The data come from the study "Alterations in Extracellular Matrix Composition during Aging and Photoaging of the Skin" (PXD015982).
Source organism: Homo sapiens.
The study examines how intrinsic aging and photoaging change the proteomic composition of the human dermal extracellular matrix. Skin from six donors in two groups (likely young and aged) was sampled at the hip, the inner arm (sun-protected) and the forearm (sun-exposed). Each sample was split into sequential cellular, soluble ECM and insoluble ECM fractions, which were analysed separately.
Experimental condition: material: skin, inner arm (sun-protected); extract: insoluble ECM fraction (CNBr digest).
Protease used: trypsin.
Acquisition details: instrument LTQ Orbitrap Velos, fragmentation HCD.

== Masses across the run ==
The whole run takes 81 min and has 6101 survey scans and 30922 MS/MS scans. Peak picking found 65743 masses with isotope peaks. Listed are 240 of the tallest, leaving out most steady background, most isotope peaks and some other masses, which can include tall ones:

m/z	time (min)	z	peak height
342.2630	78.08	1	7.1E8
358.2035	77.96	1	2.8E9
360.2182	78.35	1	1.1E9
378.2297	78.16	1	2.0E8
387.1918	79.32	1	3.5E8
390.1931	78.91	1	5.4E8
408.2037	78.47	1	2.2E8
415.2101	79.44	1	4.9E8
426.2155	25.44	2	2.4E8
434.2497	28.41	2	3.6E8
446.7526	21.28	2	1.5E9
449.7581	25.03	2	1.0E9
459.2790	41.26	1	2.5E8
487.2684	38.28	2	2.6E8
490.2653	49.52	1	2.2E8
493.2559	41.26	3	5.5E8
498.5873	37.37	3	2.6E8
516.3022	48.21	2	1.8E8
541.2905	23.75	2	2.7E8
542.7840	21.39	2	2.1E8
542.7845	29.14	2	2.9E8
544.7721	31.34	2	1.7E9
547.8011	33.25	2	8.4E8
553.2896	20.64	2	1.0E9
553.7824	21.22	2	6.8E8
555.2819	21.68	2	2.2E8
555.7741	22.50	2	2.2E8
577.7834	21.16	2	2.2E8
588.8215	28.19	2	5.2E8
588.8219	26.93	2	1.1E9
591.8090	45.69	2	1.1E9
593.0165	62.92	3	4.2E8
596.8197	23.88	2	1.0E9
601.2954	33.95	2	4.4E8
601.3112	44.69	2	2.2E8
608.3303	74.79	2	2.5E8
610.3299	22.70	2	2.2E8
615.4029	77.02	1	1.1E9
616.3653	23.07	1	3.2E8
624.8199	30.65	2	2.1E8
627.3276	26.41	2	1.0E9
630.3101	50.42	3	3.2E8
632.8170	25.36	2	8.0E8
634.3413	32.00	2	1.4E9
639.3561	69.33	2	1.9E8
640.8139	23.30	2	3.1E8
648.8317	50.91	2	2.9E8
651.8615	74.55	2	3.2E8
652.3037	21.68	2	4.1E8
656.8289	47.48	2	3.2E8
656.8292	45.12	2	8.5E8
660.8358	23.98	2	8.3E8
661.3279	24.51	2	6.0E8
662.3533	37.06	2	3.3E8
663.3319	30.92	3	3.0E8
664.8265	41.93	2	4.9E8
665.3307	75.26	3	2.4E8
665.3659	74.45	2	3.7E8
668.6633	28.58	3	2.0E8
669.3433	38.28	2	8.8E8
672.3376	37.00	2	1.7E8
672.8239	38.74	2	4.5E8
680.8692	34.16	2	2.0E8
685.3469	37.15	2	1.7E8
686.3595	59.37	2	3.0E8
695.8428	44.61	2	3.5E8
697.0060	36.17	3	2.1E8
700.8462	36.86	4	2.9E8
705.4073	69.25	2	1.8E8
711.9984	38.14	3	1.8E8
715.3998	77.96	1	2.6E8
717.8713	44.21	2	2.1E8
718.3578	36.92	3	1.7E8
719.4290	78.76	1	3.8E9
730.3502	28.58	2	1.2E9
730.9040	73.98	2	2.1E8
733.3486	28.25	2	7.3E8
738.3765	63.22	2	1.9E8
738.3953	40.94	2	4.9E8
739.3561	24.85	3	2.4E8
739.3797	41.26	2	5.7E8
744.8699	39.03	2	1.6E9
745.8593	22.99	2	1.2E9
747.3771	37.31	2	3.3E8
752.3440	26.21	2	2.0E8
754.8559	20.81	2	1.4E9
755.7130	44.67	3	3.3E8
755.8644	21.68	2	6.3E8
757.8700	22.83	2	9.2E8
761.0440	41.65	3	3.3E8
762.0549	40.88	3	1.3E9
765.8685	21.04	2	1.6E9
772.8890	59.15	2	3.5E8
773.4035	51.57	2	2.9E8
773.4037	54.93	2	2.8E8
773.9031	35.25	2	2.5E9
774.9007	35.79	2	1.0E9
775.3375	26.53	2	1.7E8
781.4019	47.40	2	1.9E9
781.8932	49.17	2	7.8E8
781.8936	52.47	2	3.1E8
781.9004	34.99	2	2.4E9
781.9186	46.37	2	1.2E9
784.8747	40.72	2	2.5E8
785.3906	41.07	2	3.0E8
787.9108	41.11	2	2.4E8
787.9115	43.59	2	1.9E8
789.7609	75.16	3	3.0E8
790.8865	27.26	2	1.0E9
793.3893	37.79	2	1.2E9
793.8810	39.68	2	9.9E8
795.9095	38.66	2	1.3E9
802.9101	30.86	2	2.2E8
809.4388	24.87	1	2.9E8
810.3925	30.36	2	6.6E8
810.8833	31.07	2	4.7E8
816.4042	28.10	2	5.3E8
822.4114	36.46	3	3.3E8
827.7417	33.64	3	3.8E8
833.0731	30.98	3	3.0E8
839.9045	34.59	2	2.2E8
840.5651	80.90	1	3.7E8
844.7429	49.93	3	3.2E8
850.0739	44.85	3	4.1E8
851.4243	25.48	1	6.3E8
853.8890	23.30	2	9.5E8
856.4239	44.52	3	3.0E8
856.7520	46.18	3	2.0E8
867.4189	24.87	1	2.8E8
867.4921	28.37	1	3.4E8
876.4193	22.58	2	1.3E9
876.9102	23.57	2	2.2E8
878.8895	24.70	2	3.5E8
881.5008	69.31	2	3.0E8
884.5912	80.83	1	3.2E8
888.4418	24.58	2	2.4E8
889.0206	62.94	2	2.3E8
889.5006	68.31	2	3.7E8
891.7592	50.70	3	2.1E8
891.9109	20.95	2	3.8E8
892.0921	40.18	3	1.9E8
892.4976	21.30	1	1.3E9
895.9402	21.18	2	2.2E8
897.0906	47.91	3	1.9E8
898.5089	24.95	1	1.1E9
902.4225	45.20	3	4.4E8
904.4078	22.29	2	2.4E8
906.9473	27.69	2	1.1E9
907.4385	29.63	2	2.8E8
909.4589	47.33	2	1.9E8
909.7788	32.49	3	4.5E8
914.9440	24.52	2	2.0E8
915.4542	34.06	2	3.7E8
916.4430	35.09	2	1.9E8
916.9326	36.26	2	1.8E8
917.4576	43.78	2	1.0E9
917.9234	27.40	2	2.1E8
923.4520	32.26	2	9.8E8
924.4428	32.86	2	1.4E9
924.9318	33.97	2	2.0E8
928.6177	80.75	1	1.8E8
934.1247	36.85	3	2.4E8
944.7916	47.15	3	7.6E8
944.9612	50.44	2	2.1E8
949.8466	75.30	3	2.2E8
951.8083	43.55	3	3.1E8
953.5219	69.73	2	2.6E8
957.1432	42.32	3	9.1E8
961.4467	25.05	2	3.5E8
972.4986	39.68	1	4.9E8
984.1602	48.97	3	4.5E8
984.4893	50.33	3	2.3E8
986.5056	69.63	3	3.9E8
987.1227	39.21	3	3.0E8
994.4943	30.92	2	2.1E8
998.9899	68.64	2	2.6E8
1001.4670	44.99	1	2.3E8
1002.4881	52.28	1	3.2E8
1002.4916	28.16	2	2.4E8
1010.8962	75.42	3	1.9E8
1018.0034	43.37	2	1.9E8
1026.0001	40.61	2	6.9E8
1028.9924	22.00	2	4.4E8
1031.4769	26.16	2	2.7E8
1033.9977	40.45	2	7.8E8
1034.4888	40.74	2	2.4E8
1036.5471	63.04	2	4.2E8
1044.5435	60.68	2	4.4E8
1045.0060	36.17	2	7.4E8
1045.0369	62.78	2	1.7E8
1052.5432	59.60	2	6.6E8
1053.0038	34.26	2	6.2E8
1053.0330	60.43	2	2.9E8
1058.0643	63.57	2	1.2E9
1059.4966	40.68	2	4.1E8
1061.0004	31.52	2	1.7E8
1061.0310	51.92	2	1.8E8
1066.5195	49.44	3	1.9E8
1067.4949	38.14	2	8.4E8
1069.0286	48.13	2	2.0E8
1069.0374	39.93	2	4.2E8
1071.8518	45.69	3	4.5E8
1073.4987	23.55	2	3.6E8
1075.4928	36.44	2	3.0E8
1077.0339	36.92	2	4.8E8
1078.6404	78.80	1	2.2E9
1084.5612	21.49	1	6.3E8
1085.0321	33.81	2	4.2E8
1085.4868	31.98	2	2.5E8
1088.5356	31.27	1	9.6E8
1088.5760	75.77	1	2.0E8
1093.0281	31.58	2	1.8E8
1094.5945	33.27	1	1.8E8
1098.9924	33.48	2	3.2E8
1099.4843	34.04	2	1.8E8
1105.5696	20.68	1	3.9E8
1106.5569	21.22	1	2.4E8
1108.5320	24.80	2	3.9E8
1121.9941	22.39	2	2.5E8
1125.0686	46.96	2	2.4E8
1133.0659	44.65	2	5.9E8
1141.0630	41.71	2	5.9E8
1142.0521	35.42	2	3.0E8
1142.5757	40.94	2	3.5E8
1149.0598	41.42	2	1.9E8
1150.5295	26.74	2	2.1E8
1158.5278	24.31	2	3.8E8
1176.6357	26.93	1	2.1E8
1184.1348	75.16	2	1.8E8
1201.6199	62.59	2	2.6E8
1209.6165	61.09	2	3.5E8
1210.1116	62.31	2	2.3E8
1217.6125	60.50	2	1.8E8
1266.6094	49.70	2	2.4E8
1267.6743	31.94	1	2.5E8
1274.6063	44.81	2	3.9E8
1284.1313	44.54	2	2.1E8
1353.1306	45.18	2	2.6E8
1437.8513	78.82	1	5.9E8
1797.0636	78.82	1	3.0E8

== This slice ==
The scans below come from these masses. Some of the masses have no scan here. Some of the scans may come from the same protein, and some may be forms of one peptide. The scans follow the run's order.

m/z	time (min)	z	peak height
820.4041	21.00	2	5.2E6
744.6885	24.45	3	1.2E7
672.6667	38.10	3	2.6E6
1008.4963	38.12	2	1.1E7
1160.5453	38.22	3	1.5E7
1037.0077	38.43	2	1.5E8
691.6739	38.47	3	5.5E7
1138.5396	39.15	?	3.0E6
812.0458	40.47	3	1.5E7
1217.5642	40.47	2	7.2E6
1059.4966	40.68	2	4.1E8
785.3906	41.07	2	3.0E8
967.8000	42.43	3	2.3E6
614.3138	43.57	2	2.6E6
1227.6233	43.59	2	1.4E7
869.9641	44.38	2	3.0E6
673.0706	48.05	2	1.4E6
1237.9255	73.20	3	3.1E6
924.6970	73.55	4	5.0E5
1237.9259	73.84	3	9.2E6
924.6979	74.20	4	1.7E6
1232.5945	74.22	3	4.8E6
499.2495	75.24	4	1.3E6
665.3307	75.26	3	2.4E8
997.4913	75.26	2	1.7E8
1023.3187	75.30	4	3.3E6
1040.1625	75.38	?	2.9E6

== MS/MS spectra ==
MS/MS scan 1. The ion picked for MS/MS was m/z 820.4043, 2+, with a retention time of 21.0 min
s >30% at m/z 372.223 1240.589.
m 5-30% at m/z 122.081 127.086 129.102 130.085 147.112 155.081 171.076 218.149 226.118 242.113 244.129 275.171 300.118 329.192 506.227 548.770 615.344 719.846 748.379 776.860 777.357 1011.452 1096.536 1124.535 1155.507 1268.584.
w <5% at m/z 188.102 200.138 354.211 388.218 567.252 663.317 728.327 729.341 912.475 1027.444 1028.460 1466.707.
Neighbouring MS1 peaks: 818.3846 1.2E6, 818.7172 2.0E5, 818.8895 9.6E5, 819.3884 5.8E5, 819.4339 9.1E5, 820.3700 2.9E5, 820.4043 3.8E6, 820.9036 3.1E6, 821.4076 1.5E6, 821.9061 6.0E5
ID: GSP[+15.9949]GEAGRP[+15.9949]GEAGLPGAK
Estimated probability: 25%
Alternative assignments: -
Source protein: Collagen alpha-1(I) chain (COL1A1, P02452), if the peptide is right
What each peak is: {"internal-PG-CO": 127.086, "y1-H2O+": 129.102, "y1-NH3+": 130.085, "y1+": 147.112, "internal-PG": 155.081, "internal-P[+15.9949]G": 171.076, "y2-H2O+": 200.138, "y2+": 218.149, "internal-PGA": 226.118, "y3+": 275.171, "internal-P[+15.9949]GE": 300.118, "y4-H2O+": 354.211, "y4+": 372.223, "b8+": 728.327, "y16++": 748.379, "y10+": 912.475, "b11+": 1027.444, "b13+": 1155.507, "a14+": 1240.589, "b14+": 1268.584}

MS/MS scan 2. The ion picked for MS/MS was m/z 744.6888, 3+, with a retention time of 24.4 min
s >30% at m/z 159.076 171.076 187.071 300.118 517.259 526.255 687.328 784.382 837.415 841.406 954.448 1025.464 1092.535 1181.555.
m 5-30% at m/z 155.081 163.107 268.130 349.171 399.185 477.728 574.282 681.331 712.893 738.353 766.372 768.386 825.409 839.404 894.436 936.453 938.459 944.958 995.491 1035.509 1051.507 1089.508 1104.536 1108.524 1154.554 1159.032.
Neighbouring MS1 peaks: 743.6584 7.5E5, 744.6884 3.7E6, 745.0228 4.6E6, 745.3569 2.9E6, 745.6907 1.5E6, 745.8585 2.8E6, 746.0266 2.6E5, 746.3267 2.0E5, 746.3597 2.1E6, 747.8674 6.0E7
ID: none found

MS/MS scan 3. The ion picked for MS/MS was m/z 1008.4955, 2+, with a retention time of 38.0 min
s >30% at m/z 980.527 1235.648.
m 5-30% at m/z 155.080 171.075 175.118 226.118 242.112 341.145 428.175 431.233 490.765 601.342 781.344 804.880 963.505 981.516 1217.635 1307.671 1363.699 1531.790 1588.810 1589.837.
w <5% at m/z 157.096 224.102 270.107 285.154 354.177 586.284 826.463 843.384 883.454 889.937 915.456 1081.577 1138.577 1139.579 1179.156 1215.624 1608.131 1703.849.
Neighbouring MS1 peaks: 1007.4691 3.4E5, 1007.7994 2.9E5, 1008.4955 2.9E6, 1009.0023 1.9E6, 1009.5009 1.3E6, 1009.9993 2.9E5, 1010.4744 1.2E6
ID: SPGADGPAGAPGTPGPQGIAGQR
Estimated probability: 99%
Alternative assignments: -
Source protein: Collagen alpha-1(I) chain (COL1A1, P02452)
What each peak is: {"internal-PG": 155.080, "a2+": 157.096, "y1+": 175.118, "b3-H2O+": 224.102, "internal-PQ": 226.118, "b3+": 242.112, "internal-DGP": 270.107, "internal-PGAD": 341.145, "b5+": 428.175, "y4+": 431.233, "y6+": 601.342, "b10+": 781.344, "y8+": 826.463, "y10-NH3+": 963.505, "y10+": 980.527, "y11+": 1081.577, "y12+": 1138.577, "y12+ iso1": 1139.579, "y13-H2O+": 1217.635, "y13+": 1235.648, "y15+": 1363.699, "y17+": 1531.790, "y18+": 1588.810, "y19+": 1703.849}

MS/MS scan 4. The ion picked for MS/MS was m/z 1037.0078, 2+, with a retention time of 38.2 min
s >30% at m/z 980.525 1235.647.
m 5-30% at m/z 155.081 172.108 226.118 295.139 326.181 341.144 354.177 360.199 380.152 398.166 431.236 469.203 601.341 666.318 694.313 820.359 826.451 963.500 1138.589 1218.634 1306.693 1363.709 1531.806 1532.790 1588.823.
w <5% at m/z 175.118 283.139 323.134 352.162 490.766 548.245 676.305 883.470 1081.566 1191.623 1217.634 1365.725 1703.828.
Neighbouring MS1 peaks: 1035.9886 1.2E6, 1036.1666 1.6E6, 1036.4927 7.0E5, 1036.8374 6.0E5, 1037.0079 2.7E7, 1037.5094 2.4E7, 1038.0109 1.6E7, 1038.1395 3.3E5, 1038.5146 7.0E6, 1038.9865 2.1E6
Against scan 3, the neutral mass is about 57.02 Da heavier. The peaks in common include scan 3's y10+, y11+, y12+, y13+, y15+, y17+, y18+ and y19+.
ID: GSPGADGPAGAPGTPGPQGIAGQR
Estimated probability: 99%
Alternative assignments: -
Source protein: Collagen alpha-1(I) chain (COL1A1, P02452)
What each peak is: {"internal-PG": 155.081, "y1+": 175.118, "internal-PQ": 226.118, "internal-GPQ": 283.139, "internal-PGAD": 341.144, "b5-H2O+": 352.162, "y3+": 360.199, "internal-PGADG": 398.166, "y4+": 431.236, "y6+": 601.341, "b11-H2O+": 820.359, "y8+": 826.451, "y9+": 883.470, "y10-NH3+": 963.500, "y10+": 980.525, "y11+": 1081.566, "y12+": 1138.589, "y13-H2O+": 1217.634, "y13-NH3+": 1218.634, "y13+": 1235.647, "y14+": 1306.693, "y15+": 1363.709, "y17+": 1531.806, "y18+": 1588.823, "y19+": 1703.828}

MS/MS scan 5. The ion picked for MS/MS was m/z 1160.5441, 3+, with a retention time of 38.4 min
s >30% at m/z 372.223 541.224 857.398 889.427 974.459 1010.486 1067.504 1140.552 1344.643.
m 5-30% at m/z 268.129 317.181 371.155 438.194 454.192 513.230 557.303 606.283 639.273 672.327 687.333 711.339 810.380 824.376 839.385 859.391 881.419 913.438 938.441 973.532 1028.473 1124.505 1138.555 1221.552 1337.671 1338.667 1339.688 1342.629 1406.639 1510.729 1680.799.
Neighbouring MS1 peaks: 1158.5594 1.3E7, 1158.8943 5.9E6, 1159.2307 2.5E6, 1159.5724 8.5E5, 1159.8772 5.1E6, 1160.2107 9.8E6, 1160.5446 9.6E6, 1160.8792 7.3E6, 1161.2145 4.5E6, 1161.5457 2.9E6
ID: GPP[+15.9949]GPMGPPGLAGPPGESGREGAPGAEGSPGRDGSPGAK via the M+1 peak
Estimated probability: 30%
Alternative assignments: GPPGPMGPP[+15.9949]GLAGPPGESGREGAPGAEGSPGRDGSPGAK via the M+1 peak, probability 10%
These differ only in where the modification sits.
Source protein: Collagen alpha-1(I) chain (COL1A1, P02452), if the peptide is right
What each peak is (first sequence): {"b3+": 268.129, "internal-PGES": 371.155, "y4+": 372.223, "y16-H2O++": 711.339, "b11+": 974.459, "y11-H2O+": 1010.486, "y12-H2O+": 1067.504, "b26-NH3++": 1124.505, "y25++": 1140.552, "y15+": 1342.629, "y17+": 1510.729}

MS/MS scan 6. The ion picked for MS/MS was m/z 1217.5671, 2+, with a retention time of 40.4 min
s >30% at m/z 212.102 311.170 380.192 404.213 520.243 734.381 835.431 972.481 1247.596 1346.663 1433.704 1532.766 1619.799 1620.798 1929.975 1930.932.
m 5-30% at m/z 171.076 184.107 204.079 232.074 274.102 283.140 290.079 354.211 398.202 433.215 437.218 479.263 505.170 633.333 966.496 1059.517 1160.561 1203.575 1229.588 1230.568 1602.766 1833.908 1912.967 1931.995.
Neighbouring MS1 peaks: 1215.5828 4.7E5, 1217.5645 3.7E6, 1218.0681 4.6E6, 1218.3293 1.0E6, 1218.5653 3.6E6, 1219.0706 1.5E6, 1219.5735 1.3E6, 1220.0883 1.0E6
ID: SGEC[+57.0215]APNVSVSVSTSHTTISGGGSR
Estimated probability: 99%
Alternative assignments: -
Source protein: Keratin, type II cytoskeletal 1 (KRT1, P04264) (or a close relative)
What each peak is: {"internal-PN-CO": 184.107, "internal-C[+57.0215]A-CO": 204.079, "internal-PN": 212.102, "internal-C[+57.0215]A": 232.074, "b3+": 274.102, "internal-APN": 283.140, "internal-EC[+57.0215]": 290.079, "internal-PNV": 311.170, "internal-PNVS": 398.202, "y5+": 433.215, "b5+": 505.170, "y6+": 520.243, "y7+": 633.333, "y8+": 734.381, "y9+": 835.431, "y10+": 972.481, "y11+": 1059.517, "y12+": 1160.561, "y13-H2O+": 1229.588, "y13-NH3+": 1230.568, "y13+": 1247.596, "y14+": 1346.663, "y15+": 1433.704, "y16+": 1532.766, "y17-NH3+": 1602.766, "y17+": 1619.799, "y17+ iso1": 1620.798, "y20-NH3+": 1912.967, "y20+": 1929.975}

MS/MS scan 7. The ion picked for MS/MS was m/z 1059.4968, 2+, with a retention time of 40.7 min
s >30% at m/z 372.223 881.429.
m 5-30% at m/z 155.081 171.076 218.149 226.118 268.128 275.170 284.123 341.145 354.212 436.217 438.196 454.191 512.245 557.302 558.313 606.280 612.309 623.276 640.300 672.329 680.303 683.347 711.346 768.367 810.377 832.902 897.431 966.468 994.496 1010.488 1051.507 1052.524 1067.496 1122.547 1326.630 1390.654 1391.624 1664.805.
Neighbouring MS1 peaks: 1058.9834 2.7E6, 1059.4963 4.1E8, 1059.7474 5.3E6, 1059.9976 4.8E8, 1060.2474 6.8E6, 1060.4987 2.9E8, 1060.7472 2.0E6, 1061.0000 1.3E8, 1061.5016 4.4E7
ID: GEP[+15.9949]GPP[+15.9949]GPAGFAGPPGADGQPGAK
Estimated probability: 50%
Alternative assignments: GEPGP[+15.9949]P[+15.9949]GPAGFAGPPGADGQPGAK, probability 20%
These differ only in where the modification sits.
Source protein: Collagen alpha-1(I) chain (COL1A1, P02452), if the peptide is right
What each peak is (first sequence): {"internal-GP": 155.081, "internal-P[+15.9949]G": 171.076, "y2+": 218.149, "internal-QP": 226.118, "internal-P[+15.9949]GP": 268.128, "y3+": 275.170, "internal-PGAD": 341.145, "y4-H2O+": 354.212, "y4+": 372.223, "internal-PP[+15.9949]GPA": 436.217, "internal-P[+15.9949]GPP[+15.9949]G": 438.196, "b5+": 454.191, "y6+": 557.302, "y7+": 672.329, "y19++": 832.902, "y20++": 881.429, "y10+": 897.431, "y22++": 966.468, "y11+": 994.496, "y12+": 1051.507, "y13+": 1122.547, "y15+": 1326.630, "y19+": 1664.805}

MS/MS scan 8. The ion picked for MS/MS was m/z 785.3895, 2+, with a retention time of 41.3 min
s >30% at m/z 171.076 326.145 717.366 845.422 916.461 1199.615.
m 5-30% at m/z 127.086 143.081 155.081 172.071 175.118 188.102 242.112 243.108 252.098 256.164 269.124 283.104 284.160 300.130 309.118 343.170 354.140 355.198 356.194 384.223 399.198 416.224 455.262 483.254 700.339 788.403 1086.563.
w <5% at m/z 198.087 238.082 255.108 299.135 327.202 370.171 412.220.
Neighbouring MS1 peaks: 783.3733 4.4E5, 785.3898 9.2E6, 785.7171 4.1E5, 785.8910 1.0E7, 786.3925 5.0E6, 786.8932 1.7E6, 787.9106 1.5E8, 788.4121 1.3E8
ID: GANGAP[+15.9949]GIAGAPGFP[+15.9949]GAR
Estimated probability: 75%
Alternative assignments: -
Source protein: Collagen alpha-1(I) chain (COL1A1, P02452), if the peptide is right
What each peak is: {"internal-PG-CO": 127.086, "internal-P[+15.9949]G-CO": 143.081, "internal-PG": 155.081, "internal-P[+15.9949]G": 171.076, "internal-NG": 172.071, "y1+": 175.118, "internal-GAP[+15.9949]": 242.112, "b3+": 243.108, "b4-NH3+": 283.104, "internal-P[+15.9949]GI": 284.160, "internal-GAP[+15.9949]G": 299.135, "b4+": 300.130, "b5-NH3+": 354.140, "internal-AP[+15.9949]GI": 355.198, "y4-NH3+": 399.198, "internal-P[+15.9949]GIAG": 412.220, "y4+": 416.224, "internal-P[+15.9949]GIAGA": 483.254, "y7-NH3+": 700.339, "y7+": 717.366, "y8+": 788.403, "y9+": 845.422, "y10+": 916.461, "y12+": 1086.563, "y13+": 1199.615}

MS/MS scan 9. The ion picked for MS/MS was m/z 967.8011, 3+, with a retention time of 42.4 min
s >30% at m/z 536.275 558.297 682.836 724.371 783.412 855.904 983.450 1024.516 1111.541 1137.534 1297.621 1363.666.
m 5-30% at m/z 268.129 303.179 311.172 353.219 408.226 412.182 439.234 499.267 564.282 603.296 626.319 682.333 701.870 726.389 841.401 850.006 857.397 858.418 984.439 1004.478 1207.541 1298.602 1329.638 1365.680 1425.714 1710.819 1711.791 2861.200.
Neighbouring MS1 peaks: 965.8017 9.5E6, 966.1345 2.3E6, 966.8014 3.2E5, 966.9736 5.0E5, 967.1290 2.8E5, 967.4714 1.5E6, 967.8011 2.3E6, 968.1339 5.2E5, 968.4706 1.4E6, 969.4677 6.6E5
ID: GLTGPIGP[+15.9949]P[+15.9949]GP[+15.9949]AGAP[+15.9949]GDKGESGPSGPAGPTGAR
Estimated probability: 25%
Alternative assignments: GLTGP[+15.9949]IGP[+15.9949]P[+15.9949]GPAGAP[+15.9949]GDKGESGPSGPAGPTGAR, probability 5%; GLTGP[+15.9949]IGPP[+15.9949]GP[+15.9949]AGAP[+15.9949]GDKGESGPSGPAGPTGAR, probability 5%
These differ only in where the modification sits.
Source protein: Collagen alpha-1(I) chain (COL1A1, P02452), if the peptide is right
What each peak is (first sequence): {"y3+": 303.179, "b4-H2O+": 311.172, "b5-H2O+": 408.226, "internal-P[+15.9949]GP[+15.9949]AG": 412.182, "y6+": 558.297, "y8+": 726.389, "y9+": 783.412, "y19++": 855.904, "y12+": 1024.516, "y13+": 1111.541, "y15+": 1297.621, "y16+": 1425.714, "y19+": 1710.819}

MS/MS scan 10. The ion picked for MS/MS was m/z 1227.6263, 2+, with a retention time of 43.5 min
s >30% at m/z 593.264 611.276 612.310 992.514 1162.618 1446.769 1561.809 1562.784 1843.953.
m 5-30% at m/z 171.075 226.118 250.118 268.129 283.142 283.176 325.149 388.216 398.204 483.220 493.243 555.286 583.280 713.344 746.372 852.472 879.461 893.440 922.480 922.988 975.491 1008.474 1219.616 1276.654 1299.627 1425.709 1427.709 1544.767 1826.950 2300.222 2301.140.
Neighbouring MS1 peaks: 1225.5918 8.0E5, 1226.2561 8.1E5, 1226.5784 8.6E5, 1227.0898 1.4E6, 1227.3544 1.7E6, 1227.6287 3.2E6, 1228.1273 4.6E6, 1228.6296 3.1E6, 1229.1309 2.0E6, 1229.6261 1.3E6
ID: GPP[+15.9949]GSAGAPGKDGLNGLP[+15.9949]GPIGPP[+15.9949]GP[+15.9949]R
Estimated probability: 25%
Alternative assignments: GPP[+15.9949]GSAGAPGKDGLNGLP[+15.9949]GPIGP[+15.9949]P[+15.9949]GPR, probability 25%; GP[+15.9949]PGSAGAPGKDGLNGLP[+15.9949]GPIGP[+15.9949]P[+15.9949]GPR, probability 10%; GP[+15.9949]PGSAGAPGKDGLNGLP[+15.9949]GPIGPP[+15.9949]GP[+15.9949]R, probability 10%
These differ only in where the modification sits.
Source protein: Collagen alpha-1(I) chain (COL1A1, P02452), if the peptide is right
What each peak is (first sequence): {"internal-P[+15.9949]G": 171.075, "internal-GAP": 226.118, "b3-H2O+": 250.118, "b3+": 268.129, "internal-PGK": 283.176, "b4+": 325.149, "internal-PGKD": 398.204, "b6+": 483.220, "y5+": 555.286, "a8+": 583.280, "b8-H2O+": 593.264, "b8+": 611.276, "y6+": 612.310, "y9+": 879.461, "b11+": 893.440, "y19++": 922.480, "y19++ iso1": 922.988, "y10-NH3+": 975.491, "y10+": 992.514, "b12+": 1008.474, "y12+": 1162.618, "y13+": 1276.654, "y15+": 1446.769, "y16-NH3+": 1544.767, "y16+": 1561.809, "y19-NH3+": 1826.950, "y19+": 1843.953}

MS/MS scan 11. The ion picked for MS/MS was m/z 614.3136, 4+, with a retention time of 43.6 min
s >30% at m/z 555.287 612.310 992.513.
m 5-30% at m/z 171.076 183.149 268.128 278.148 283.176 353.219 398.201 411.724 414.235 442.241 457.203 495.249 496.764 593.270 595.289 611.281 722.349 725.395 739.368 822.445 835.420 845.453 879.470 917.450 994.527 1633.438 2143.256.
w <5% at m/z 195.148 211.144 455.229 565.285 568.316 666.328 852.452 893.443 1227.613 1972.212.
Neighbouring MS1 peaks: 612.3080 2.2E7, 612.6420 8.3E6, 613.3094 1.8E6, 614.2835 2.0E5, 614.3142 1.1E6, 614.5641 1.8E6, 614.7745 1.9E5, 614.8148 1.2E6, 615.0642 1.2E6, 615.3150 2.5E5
ID: GPP[+15.9949]GSAGAPGKDGLNGLP[+15.9949]GPIGP[+15.9949]P[+15.9949]GPR
Estimated probability: 20%
Alternative assignments: GP[+15.9949]PGSAGAPGKDGLNGLP[+15.9949]GPIGP[+15.9949]P[+15.9949]GPR, probability 15%
These differ only in where the modification sits.
Source protein: Collagen alpha-1(I) chain (COL1A1, P02452), if the peptide is right
What each peak is (first sequence): {"internal-P[+15.9949]G": 171.076, "internal-PI-CO": 183.149, "internal-PI": 211.144, "b3+": 268.128, "y5++": 278.148, "internal-PGK": 283.176, "internal-PGKD": 398.201, "y8++": 411.724, "internal-KDGL": 414.235, "y4+": 442.241, "internal-P[+15.9949]GSAGA": 457.203, "y10++": 496.764, "y5+": 555.287, "b8-H2O+": 593.270, "y6-NH3+": 595.289, "b8+": 611.281, "y6+": 612.310, "b16-H2O++": 666.328, "y7+": 725.395, "y8+": 822.445, "y17++": 845.453, "y9+": 879.470, "b11+": 893.443, "y10+": 992.513}

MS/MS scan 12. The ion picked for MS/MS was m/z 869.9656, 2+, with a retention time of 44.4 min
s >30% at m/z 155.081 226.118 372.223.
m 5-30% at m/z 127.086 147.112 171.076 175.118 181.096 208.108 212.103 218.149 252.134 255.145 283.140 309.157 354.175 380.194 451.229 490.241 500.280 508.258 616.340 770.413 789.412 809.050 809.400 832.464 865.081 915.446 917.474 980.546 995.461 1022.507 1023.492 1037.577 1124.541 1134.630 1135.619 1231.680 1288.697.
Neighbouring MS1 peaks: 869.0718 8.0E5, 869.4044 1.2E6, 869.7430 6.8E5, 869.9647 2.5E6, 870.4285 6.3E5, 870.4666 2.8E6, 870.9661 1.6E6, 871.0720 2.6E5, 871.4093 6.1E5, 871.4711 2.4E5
ID: GPAGPAGPPGPIGNVGAPGAK
Estimated probability: 99%
Alternative assignments: -
Source protein: Collagen alpha-1(I) chain (COL1A1, P02452)
What each peak is: {"a2+": 127.086, "y1+": 147.112, "b2+": 155.081, "b3-H2O+": 208.108, "y2+": 218.149, "b3+": 226.118, "internal-GPP": 252.134, "a4+": 255.145, "b4+": 283.140, "internal-GPPG": 309.157, "y4+": 372.223, "b5+": 380.194, "b6+": 451.229, "b7-H2O+": 490.241, "y6+": 500.280, "b7+": 508.258, "y14++": 616.340, "y9+": 770.413, "y11+": 980.546, "y12+": 1037.577, "y13+": 1134.630, "y14+": 1231.680, "y15+": 1288.697}

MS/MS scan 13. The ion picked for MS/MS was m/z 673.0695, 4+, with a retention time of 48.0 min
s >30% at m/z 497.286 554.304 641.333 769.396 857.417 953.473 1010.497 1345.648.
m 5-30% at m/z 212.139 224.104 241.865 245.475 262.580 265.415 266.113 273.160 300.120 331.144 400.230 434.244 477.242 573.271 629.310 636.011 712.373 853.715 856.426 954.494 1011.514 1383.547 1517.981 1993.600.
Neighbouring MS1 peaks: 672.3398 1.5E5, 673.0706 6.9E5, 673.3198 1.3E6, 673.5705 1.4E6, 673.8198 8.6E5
ID: GFSGLQGPP[+15.9949]GPPGSP[+15.9949]GEQGPSGASGPAGPR
Estimated probability: 10%
Alternative assignments: GFSGLQGPP[+15.9949]GPP[+15.9949]GSPGEQGPSGASGPAGPR, probability 10%; GFSGLQGPPGPP[+15.9949]GSP[+15.9949]GEQGPSGASGPAGPR, probability 10%
These differ only in where the modification sits.
Source protein: Collagen alpha-1(I) chain (COL1A1, P02452), if the peptide is right
What each peak is (first sequence): {"internal-P[+15.9949]GE": 300.120, "b4-H2O+": 331.144, "y4+": 400.230, "y11++": 477.242, "y5+": 497.286, "y6+": 554.304, "b6-NH3+": 573.271, "b7-H2O+": 629.310, "y7+": 641.333, "y8+": 712.373, "y9+": 769.396, "y10+": 856.426, "b9+": 857.417, "y11+": 953.473, "y12+": 1010.497}

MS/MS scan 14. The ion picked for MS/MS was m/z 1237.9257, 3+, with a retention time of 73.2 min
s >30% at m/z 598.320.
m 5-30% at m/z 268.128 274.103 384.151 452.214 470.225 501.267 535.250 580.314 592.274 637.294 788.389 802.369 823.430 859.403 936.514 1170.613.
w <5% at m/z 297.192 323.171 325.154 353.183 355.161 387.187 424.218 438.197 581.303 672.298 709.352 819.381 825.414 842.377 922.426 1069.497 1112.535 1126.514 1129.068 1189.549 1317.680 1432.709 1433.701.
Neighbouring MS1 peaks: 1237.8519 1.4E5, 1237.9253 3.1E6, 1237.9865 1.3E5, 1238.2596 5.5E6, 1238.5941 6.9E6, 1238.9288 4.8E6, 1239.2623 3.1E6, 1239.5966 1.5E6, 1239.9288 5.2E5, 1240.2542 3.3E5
ID: TGDAGPVGPP[+15.9949]GP[+15.9949]PGP[+15.9949]P[+15.9949]GPPGPPSAGFDFSFLPQPPQEK
Estimated probability: 10%
Alternative assignments: TGDAGPVGP[+15.9949]PGPP[+15.9949]GP[+15.9949]P[+15.9949]GPPGPPSAGFDFSFLPQPPQEK, probability 10%; TGDAGPVGP[+15.9949]PGP[+15.9949]PGPP[+15.9949]GPP[+15.9949]GPPSAGFDFSFLPQPPQEK, probability 10%
These differ only in where the modification sits.
Source protein: Collagen alpha-1(I) chain (COL1A1, P02452), if the peptide is right
What each peak is (first sequence): {"internal-GPP[+15.9949]": 268.128, "b3+": 274.103, "internal-PQP": 323.171, "internal-PPSA": 353.183, "internal-PQE": 355.161, "b5-H2O+": 384.151, "y3-NH3+": 387.187, "internal-P[+15.9949]GP[+15.9949]PG": 438.197, "internal-PPQE": 452.214, "y4+": 501.267, "internal-PP[+15.9949]GP[+15.9949]PG": 535.250, "y5-H2O+": 580.314, "y5+": 598.320, "b8-H2O+": 637.294, "y6-NH3+": 709.352, "y7+": 823.430, "b11+": 922.426, "y8+": 936.514, "y10+": 1170.613, "b14+": 1189.549, "y11+": 1317.680, "y12+": 1432.709}

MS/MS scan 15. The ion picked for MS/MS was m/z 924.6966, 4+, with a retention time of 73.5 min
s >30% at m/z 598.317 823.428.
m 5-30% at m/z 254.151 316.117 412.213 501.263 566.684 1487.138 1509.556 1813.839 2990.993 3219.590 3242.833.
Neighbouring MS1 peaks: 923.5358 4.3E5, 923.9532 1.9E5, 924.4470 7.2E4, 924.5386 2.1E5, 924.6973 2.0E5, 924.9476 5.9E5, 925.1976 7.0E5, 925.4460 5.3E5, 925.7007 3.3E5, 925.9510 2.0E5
ID: no reliable match

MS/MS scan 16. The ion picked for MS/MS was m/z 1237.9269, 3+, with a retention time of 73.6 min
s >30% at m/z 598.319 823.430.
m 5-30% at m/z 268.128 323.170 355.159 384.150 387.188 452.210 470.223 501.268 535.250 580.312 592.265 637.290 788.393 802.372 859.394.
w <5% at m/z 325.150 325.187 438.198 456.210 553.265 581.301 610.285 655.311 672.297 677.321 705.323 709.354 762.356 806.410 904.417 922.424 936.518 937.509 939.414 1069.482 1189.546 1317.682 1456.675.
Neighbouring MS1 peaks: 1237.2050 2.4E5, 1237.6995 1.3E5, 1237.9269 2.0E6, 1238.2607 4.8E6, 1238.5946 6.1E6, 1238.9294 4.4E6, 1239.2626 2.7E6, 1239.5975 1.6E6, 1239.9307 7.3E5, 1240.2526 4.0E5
ID: TGDAGPVGP[+15.9949]PGPP[+15.9949]GP[+15.9949]PGPP[+15.9949]GPPSAGFDFSFLPQPPQEK
Estimated probability: 10%
Alternative assignments: TGDAGPVGP[+15.9949]PGP[+15.9949]PGPP[+15.9949]GPP[+15.9949]GPPSAGFDFSFLPQPPQEK, probability 10%; TGDAGPVGPP[+15.9949]GP[+15.9949]PGP[+15.9949]PGPP[+15.9949]GPPSAGFDFSFLPQPPQEK, probability 10%
These differ only in where the modification sits.
Source protein: Collagen alpha-1(I) chain (COL1A1, P02452), if the peptide is right
What each peak is (first sequence): {"internal-GP[+15.9949]P": 268.128, "internal-PQP": 323.170, "internal-GP[+15.9949]PG": 325.150, "internal-AGPV": 325.187, "internal-PQE": 355.159, "b5-H2O+": 384.150, "y3-NH3+": 387.188, "internal-P[+15.9949]GP[+15.9949]PG": 438.198, "internal-PPQE": 452.210, "y4+": 501.268, "internal-P[+15.9949]PGPP[+15.9949]G": 535.250, "y5-H2O+": 580.312, "y5-NH3+": 581.301, "y5+": 598.319, "b8-H2O+": 637.290, "b8+": 655.311, "internal-PQPPQE": 677.321, "y6-NH3+": 709.354, "y7-NH3+": 806.410, "y7+": 823.430, "b11-H2O+": 904.417, "b11+": 922.424, "y8+": 936.518, "b14+": 1189.546, "y11+": 1317.682, "b17+": 1456.675}

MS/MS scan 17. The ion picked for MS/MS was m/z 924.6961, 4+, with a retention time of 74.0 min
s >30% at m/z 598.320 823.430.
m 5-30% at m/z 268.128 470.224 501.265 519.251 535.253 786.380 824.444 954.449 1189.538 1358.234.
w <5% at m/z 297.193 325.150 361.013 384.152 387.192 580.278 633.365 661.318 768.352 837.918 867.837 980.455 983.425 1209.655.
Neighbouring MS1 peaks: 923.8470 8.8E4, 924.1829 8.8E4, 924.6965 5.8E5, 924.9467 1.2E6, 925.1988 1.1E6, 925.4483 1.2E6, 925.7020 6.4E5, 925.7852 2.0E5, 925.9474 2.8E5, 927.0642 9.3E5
ID: TGDAGPVGPP[+15.9949]GPP[+15.9949]GPPGPPGPP[+15.9949]SAGFDFSFLPQPPQEK
Estimated probability: 10%
Alternative assignments: TGDAGP[+15.9949]VGPP[+15.9949]GPPGPPGPP[+15.9949]GPPSAGFDFSFLPQPPQEK, probability 5%; TGDAGP[+15.9949]VGPP[+15.9949]GPPGPP[+15.9949]GPPGPPSAGFDFSFLPQPPQEK, probability 5%
These differ only in where the modification sits.
Source protein: Collagen alpha-1(I) chain (COL1A1, P02452), if the peptide is right
What each peak is (first sequence): {"internal-GPP[+15.9949]": 268.128, "internal-GPP[+15.9949]G": 325.150, "b5-H2O+": 384.152, "y3-NH3+": 387.192, "y4+": 501.265, "internal-PP[+15.9949]GPPG": 519.251, "internal-PP[+15.9949]GPP[+15.9949]G": 535.253, "b7-H2O+": 580.278, "y5+": 598.320, "y7+": 823.430, "y17++": 954.449, "b14+": 1189.538}

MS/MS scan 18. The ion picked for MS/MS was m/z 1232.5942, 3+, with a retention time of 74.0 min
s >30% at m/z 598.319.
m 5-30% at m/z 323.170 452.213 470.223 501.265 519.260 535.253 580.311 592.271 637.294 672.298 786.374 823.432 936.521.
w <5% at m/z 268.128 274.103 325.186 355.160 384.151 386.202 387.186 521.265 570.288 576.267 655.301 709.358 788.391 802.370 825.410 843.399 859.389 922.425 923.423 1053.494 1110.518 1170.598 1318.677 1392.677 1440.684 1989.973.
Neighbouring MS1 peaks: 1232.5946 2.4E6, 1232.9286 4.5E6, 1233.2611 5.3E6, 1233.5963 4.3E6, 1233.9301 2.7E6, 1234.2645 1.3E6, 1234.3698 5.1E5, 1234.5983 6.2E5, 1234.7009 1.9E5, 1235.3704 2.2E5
ID: TGDAGPVGPP[+15.9949]GPP[+15.9949]GPPGP[+15.9949]PGPPSAGFDFSFLPQPPQEK
Estimated probability: 15%
Alternative assignments: TGDAGPVGP[+15.9949]PGPP[+15.9949]GPPGPP[+15.9949]GPPSAGFDFSFLPQPPQEK, probability 15%
These differ only in where the modification sits.
Source protein: Collagen alpha-1(I) chain (COL1A1, P02452), if the peptide is right
What each peak is (first sequence): {"internal-GPP[+15.9949]": 268.128, "b3+": 274.103, "internal-PQP": 323.170, "internal-AGPV": 325.186, "internal-PQE": 355.160, "b5-H2O+": 384.151, "y3-H2O+": 386.202, "y3-NH3+": 387.186, "internal-PPQE": 452.213, "y4+": 501.265, "internal-PP[+15.9949]GPPG": 519.260, "internal-PP[+15.9949]GPP[+15.9949]G": 535.253, "y5-H2O+": 580.311, "y5+": 598.319, "b8-H2O+": 637.294, "b8+": 655.301, "y6-NH3+": 709.358, "y7+": 823.432, "b11+": 922.425, "b11+ iso1": 923.423, "y8+": 936.521, "y10+": 1170.598, "b17+": 1440.684}

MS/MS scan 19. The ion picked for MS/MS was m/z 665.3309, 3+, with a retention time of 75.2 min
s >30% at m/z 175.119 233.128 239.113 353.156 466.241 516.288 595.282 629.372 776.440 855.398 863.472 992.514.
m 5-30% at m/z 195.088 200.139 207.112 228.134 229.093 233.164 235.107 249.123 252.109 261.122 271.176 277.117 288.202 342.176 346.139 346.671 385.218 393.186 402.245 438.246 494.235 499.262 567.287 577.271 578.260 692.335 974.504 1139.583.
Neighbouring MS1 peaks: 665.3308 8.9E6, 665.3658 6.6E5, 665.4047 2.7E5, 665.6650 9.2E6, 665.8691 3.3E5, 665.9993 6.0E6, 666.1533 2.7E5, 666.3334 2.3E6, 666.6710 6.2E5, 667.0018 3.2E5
ID: THNLEPYFESFINNLR
Estimated probability: 99%
Alternative assignments: -
Source protein: Keratin, type II cytoskeletal 1 (KRT1, P04264) (or a close relative)
What each peak is: {"y1+": 175.119, "internal-NL-CO": 200.139, "internal-SF-CO": 207.112, "internal-NL": 228.134, "internal-NN": 229.093, "internal-PY-CO": 233.128, "internal-SF": 235.107, "b2+": 239.113, "internal-FE-CO": 249.123, "internal-HN": 252.109, "internal-PY": 261.122, "y2-NH3+": 271.176, "internal-FE": 277.117, "y2+": 288.202, "internal-INN": 342.176, "b6++": 346.671, "b3+": 353.156, "y3-NH3+": 385.218, "y3+": 402.245, "a4+": 438.246, "b4+": 466.241, "internal-HNLE": 494.235, "y4-NH3+": 499.262, "y4+": 516.288, "a5+": 567.287, "b5-H2O+": 577.271, "b5-NH3+": 578.260, "b5+": 595.282, "y5+": 629.372, "b6+": 692.335, "y6+": 776.440, "b7+": 855.398, "y7+": 863.472, "y8-H2O+": 974.504, "y8+": 992.514, "y9+": 1139.583}

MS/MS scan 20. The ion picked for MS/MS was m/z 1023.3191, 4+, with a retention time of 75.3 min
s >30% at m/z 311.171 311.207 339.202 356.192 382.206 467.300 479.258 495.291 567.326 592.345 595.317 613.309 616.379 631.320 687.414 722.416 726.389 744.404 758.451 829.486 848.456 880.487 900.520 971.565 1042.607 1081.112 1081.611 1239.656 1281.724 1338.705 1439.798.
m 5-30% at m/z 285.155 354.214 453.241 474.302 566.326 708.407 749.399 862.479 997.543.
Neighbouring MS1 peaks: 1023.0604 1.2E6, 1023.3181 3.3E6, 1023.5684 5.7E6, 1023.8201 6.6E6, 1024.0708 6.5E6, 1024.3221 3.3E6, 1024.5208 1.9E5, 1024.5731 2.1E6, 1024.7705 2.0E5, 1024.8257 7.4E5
ID: none found

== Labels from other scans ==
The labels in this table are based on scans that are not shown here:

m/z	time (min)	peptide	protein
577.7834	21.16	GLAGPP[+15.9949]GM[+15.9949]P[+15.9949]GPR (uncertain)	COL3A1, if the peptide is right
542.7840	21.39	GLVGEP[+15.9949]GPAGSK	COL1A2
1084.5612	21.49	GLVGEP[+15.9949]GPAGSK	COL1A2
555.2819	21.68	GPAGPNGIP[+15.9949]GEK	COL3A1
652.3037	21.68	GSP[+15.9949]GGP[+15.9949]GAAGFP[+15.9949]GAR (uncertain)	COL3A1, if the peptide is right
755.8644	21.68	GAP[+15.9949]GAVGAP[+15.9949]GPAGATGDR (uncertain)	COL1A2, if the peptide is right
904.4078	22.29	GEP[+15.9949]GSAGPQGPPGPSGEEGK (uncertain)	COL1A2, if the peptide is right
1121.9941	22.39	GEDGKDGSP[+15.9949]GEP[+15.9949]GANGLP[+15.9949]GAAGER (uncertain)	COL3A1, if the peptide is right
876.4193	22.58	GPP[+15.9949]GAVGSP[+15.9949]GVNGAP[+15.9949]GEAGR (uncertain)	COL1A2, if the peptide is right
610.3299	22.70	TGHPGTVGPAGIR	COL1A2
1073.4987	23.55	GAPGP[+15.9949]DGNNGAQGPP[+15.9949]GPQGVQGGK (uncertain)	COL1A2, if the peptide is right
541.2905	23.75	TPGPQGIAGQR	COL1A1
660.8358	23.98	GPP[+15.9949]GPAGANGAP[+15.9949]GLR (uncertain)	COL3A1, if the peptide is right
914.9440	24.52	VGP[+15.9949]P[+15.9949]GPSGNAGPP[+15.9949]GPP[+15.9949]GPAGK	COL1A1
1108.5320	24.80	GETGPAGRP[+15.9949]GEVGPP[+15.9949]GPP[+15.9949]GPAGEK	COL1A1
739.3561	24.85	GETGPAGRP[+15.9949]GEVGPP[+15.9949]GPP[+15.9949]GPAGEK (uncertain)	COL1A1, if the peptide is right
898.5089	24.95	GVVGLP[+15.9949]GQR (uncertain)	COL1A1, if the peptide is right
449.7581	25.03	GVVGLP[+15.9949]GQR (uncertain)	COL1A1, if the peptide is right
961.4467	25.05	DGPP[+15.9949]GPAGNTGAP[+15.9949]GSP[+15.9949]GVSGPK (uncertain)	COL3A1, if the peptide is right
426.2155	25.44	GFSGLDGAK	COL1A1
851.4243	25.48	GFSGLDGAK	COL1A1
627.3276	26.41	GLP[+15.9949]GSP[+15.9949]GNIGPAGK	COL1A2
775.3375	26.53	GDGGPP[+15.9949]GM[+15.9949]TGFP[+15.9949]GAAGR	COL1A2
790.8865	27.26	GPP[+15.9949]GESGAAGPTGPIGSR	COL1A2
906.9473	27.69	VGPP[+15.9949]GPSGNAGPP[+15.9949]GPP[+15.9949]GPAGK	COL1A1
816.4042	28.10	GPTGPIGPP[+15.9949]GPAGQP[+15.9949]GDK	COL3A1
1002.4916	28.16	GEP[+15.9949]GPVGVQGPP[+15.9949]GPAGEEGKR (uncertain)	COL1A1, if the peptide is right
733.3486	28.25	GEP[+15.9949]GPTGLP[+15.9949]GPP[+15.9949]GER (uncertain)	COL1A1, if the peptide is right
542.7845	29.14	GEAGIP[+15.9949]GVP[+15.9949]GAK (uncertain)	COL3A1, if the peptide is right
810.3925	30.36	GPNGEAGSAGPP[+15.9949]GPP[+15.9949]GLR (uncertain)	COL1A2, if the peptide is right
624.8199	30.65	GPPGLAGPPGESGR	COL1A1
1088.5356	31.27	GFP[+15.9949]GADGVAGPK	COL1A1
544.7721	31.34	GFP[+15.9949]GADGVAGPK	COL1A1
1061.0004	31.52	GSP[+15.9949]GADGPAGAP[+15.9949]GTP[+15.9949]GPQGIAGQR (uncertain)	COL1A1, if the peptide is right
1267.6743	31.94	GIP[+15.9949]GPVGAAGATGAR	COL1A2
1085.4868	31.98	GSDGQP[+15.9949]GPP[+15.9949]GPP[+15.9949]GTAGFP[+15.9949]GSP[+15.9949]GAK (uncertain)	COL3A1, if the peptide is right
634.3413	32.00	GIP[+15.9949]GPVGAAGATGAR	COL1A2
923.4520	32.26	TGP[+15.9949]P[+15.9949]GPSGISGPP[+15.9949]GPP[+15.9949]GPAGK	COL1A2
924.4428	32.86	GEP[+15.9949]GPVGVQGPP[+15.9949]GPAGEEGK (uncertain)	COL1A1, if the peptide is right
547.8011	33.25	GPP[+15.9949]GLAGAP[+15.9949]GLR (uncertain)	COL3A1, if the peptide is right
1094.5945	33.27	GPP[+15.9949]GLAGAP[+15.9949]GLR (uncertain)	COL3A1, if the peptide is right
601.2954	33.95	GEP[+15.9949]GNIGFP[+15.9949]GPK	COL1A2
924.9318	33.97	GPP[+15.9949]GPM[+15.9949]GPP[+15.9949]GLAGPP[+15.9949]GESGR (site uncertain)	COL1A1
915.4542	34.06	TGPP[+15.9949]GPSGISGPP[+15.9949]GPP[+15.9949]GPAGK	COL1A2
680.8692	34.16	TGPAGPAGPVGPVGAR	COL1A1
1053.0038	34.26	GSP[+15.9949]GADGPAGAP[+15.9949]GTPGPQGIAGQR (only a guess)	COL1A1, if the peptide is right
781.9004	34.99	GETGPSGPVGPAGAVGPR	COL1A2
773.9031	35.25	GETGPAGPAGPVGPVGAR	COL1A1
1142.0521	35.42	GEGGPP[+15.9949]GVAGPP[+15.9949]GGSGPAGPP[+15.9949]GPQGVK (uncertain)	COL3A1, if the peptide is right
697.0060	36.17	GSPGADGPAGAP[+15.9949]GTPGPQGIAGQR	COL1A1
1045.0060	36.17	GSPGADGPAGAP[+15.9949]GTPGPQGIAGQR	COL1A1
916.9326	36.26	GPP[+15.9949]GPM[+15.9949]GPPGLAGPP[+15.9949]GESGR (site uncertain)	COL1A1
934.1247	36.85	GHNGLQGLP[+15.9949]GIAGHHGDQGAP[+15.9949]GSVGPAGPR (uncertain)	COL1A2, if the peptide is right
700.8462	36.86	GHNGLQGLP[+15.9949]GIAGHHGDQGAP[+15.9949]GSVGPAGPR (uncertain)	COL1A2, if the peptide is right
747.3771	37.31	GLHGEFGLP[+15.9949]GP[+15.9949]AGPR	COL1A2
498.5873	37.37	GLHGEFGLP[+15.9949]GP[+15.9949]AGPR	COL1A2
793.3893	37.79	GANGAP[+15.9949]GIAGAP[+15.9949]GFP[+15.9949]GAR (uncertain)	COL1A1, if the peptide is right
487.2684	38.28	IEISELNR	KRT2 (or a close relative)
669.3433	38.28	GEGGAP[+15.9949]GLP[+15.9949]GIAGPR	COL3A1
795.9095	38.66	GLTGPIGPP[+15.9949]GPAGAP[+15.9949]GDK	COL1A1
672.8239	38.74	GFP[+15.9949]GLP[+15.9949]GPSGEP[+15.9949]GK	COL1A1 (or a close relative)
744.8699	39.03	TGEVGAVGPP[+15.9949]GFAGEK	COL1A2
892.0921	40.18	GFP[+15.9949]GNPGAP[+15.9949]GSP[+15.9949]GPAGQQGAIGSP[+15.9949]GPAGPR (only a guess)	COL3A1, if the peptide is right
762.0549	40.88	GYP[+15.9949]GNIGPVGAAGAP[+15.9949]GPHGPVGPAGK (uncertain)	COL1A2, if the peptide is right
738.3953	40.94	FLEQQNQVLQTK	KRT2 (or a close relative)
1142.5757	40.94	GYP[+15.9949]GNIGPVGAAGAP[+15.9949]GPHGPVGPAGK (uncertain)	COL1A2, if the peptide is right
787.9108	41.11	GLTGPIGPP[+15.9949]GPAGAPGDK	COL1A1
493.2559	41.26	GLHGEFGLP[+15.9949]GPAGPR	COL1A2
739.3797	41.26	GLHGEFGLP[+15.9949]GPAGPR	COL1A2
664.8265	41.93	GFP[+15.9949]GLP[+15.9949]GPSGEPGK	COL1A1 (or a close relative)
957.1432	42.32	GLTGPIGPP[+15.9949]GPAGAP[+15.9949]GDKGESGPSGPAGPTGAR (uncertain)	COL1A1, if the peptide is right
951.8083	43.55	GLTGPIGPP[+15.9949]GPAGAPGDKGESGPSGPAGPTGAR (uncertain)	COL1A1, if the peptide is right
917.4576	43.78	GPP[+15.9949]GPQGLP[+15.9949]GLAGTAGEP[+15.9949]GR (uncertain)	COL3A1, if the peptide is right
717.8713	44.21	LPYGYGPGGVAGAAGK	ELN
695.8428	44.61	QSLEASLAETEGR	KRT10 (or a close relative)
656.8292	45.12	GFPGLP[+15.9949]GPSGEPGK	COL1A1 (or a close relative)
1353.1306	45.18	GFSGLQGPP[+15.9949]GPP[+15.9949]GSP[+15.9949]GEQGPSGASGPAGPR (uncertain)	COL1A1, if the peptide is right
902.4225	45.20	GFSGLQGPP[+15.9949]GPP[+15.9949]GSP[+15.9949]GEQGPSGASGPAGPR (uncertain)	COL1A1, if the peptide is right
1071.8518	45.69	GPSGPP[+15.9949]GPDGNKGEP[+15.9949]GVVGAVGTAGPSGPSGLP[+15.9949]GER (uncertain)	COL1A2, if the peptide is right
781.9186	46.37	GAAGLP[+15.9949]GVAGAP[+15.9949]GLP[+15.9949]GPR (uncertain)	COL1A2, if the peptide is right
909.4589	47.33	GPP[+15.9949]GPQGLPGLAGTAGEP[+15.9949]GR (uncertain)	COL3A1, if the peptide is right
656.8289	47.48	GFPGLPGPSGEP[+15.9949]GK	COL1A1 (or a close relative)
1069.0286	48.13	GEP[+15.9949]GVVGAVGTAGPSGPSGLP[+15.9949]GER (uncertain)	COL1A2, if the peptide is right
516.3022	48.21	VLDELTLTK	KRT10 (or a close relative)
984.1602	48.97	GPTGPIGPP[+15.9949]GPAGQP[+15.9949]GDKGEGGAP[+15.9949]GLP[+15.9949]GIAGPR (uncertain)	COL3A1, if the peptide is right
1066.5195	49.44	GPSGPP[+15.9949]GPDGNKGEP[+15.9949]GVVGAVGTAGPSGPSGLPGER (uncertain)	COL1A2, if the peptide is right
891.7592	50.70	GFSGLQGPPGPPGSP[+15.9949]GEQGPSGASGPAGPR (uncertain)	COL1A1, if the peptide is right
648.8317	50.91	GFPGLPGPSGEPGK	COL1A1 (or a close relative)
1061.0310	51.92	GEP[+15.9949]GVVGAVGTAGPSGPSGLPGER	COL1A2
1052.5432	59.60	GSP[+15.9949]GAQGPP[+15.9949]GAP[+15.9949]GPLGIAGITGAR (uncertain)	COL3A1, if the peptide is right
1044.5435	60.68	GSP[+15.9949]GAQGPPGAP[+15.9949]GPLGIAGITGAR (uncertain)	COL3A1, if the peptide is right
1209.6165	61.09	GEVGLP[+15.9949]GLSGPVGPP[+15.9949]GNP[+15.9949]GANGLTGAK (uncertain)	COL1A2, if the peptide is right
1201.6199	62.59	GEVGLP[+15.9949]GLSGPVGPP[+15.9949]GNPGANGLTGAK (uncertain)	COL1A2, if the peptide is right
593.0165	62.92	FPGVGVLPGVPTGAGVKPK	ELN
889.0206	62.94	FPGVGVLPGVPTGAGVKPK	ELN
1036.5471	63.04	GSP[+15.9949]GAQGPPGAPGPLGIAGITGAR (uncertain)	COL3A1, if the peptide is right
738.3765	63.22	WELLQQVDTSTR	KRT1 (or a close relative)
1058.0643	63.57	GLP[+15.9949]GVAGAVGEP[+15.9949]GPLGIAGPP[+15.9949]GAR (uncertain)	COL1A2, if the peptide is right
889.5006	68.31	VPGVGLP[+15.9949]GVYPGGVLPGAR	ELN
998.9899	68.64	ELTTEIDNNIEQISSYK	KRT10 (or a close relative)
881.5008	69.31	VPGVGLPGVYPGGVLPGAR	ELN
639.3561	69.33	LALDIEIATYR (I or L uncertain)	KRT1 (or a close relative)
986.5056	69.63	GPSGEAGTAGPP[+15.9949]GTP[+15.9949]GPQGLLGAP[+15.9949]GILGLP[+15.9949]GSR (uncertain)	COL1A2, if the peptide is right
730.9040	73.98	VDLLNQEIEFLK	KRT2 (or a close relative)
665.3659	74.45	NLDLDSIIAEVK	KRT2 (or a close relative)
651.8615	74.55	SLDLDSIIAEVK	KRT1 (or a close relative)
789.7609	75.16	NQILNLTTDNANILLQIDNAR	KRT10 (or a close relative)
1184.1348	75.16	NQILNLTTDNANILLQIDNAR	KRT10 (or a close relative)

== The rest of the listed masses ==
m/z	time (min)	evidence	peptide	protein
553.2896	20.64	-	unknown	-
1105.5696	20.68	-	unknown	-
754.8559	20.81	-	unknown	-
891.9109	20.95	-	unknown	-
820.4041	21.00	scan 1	GSP[+15.9949]GEAGRP[+15.9949]GEAGLPGAK (only a guess)	COL1A1, if the peptide is right
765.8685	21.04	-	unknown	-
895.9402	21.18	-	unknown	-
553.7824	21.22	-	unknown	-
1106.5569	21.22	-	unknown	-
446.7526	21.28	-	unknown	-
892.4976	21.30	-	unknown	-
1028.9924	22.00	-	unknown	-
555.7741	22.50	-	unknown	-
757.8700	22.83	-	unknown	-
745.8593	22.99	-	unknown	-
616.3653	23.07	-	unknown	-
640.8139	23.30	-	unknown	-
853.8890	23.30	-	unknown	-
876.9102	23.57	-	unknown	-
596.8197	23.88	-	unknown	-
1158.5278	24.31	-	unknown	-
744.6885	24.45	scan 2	unknown	-
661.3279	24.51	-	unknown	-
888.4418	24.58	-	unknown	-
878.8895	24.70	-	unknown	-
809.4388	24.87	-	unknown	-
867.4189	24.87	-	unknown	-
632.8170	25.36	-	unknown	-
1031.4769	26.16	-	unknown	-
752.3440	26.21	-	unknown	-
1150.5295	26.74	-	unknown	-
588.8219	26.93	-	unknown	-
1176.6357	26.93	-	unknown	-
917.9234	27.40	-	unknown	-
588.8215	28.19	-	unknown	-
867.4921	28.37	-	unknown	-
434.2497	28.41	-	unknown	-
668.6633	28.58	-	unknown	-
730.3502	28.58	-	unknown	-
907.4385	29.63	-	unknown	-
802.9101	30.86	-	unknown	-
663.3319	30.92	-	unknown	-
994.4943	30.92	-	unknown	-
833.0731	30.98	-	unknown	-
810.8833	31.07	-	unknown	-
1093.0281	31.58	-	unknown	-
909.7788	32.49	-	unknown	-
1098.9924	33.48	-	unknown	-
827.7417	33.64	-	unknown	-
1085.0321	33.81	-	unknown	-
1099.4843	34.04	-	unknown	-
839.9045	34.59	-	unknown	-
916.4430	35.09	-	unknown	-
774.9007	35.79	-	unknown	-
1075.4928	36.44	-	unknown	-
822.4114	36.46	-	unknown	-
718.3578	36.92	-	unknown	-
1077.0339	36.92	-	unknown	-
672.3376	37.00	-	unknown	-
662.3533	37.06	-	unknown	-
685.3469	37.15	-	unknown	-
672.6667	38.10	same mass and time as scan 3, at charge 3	SPGADGPAGAPGTPGPQGIAGQR	COL1A1
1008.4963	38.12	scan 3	SPGADGPAGAPGTPGPQGIAGQR	COL1A1
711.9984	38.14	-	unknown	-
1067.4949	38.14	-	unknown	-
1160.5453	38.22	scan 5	GPP[+15.9949]GPMGPPGLAGPPGESGREGAPGAEGSPGRDGSPGAK via the M+1 peak (only a guess)	COL1A1, if the peptide is right
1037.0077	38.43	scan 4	GSPGADGPAGAPGTPGPQGIAGQR	COL1A1
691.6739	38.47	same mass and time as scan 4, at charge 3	GSPGADGPAGAPGTPGPQGIAGQR	COL1A1
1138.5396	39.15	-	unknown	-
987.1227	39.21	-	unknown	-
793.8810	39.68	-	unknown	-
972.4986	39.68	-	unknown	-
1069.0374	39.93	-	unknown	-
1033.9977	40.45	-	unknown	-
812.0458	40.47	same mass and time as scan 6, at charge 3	SGEC[+57.0215]APNVSVSVSTSHTTISGGGSR	KRT1 (or a close relative)
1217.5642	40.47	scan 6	SGEC[+57.0215]APNVSVSVSTSHTTISGGGSR	KRT1 (or a close relative)
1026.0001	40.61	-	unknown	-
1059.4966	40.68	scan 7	GEP[+15.9949]GPP[+15.9949]GPAGFAGPPGADGQPGAK (only a guess)	COL1A1, if the peptide is right
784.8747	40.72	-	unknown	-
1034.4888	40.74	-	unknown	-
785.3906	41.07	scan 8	GANGAP[+15.9949]GIAGAPGFP[+15.9949]GAR (uncertain)	COL1A1, if the peptide is right
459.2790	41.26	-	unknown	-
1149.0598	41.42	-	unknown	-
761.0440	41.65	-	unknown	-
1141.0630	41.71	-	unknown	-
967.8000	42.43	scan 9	GLTGPIGP[+15.9949]P[+15.9949]GP[+15.9949]AGAP[+15.9949]GDKGESGPSGPAGPTGAR (only a guess)	COL1A1, if the peptide is right
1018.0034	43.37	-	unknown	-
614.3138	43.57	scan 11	GPP[+15.9949]GSAGAPGKDGLNGLP[+15.9949]GPIGP[+15.9949]P[+15.9949]GPR (only a guess)	COL1A1, if the peptide is right
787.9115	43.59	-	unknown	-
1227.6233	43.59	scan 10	GPP[+15.9949]GSAGAPGKDGLNGLP[+15.9949]GPIGPP[+15.9949]GP[+15.9949]R (only a guess)	COL1A1, if the peptide is right
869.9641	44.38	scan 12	GPAGPAGPPGPIGNVGAPGAK	COL1A1
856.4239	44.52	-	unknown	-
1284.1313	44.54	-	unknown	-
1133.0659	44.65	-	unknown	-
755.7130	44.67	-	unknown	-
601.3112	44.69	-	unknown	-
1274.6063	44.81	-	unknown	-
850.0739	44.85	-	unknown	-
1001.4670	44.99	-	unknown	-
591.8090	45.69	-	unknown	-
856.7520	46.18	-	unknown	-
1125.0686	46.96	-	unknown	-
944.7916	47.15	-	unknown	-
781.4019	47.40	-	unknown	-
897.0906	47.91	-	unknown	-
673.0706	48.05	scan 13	GFSGLQGPP[+15.9949]GPPGSP[+15.9949]GEQGPSGASGPAGPR (only a guess)	COL1A1, if the peptide is right
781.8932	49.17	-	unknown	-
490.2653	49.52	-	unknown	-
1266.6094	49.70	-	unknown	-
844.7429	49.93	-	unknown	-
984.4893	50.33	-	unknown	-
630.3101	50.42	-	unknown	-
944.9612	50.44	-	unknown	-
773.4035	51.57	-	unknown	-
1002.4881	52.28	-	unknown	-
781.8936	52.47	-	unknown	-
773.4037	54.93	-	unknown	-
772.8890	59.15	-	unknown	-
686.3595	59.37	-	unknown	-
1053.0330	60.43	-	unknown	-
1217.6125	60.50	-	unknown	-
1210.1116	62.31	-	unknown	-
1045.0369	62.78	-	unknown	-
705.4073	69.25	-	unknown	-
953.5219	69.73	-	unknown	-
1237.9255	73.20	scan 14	TGDAGPVGPP[+15.9949]GP[+15.9949]PGP[+15.9949]P[+15.9949]GPPGPPSAGFDFSFLPQPPQEK (only a guess)	COL1A1, if the peptide is right
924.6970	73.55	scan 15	unknown	-
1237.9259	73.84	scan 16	TGDAGPVGP[+15.9949]PGPP[+15.9949]GP[+15.9949]PGPP[+15.9949]GPPSAGFDFSFLPQPPQEK (only a guess)	COL1A1, if the peptide is right
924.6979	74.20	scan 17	TGDAGPVGPP[+15.9949]GPP[+15.9949]GPPGPPGPP[+15.9949]SAGFDFSFLPQPPQEK (only a guess)	COL1A1, if the peptide is right
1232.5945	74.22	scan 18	TGDAGPVGPP[+15.9949]GPP[+15.9949]GPPGP[+15.9949]PGPPSAGFDFSFLPQPPQEK (only a guess)	COL1A1, if the peptide is right
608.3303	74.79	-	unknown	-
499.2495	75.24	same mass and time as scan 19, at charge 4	THNLEPYFESFINNLR	KRT1 (or a close relative)
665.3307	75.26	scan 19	THNLEPYFESFINNLR	KRT1 (or a close relative)
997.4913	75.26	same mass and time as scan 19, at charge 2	THNLEPYFESFINNLR	KRT1 (or a close relative)
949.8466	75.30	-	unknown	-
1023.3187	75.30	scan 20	unknown	-
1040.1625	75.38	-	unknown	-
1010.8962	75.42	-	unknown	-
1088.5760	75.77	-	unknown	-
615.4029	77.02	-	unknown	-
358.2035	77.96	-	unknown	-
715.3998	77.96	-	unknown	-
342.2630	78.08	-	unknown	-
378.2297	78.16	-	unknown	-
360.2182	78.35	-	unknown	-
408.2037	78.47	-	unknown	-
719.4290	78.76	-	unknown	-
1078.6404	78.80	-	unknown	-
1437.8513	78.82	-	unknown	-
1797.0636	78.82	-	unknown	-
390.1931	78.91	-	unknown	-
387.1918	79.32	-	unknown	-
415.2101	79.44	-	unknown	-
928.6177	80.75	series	probably a PEG-type polymer or detergent, in a series 44.026 Da apart in neutral mass	-
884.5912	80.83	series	probably a PEG-type polymer or detergent, in a series 44.026 Da apart in neutral mass	-
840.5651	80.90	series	probably a PEG-type polymer or detergent, in a series 44.026 Da apart in neutral mass	-

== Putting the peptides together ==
- Scans 3, 4 and 12: 3 peptides of Collagen alpha-1(I) chain (COL1A1, P02452). These scans cover residues 842-862 and 935-958 of its 1464 residues. Scans 1, 5, 7, 8, 9, 10, 11, 13, 14, 16, 17 and 18 may belong here too.
- Scans 6 and 19: 2 peptides of Keratin, type II cytoskeletal 1 (KRT1, P04264). These scans cover residues 224-239 and 494-518 of its 644 residues.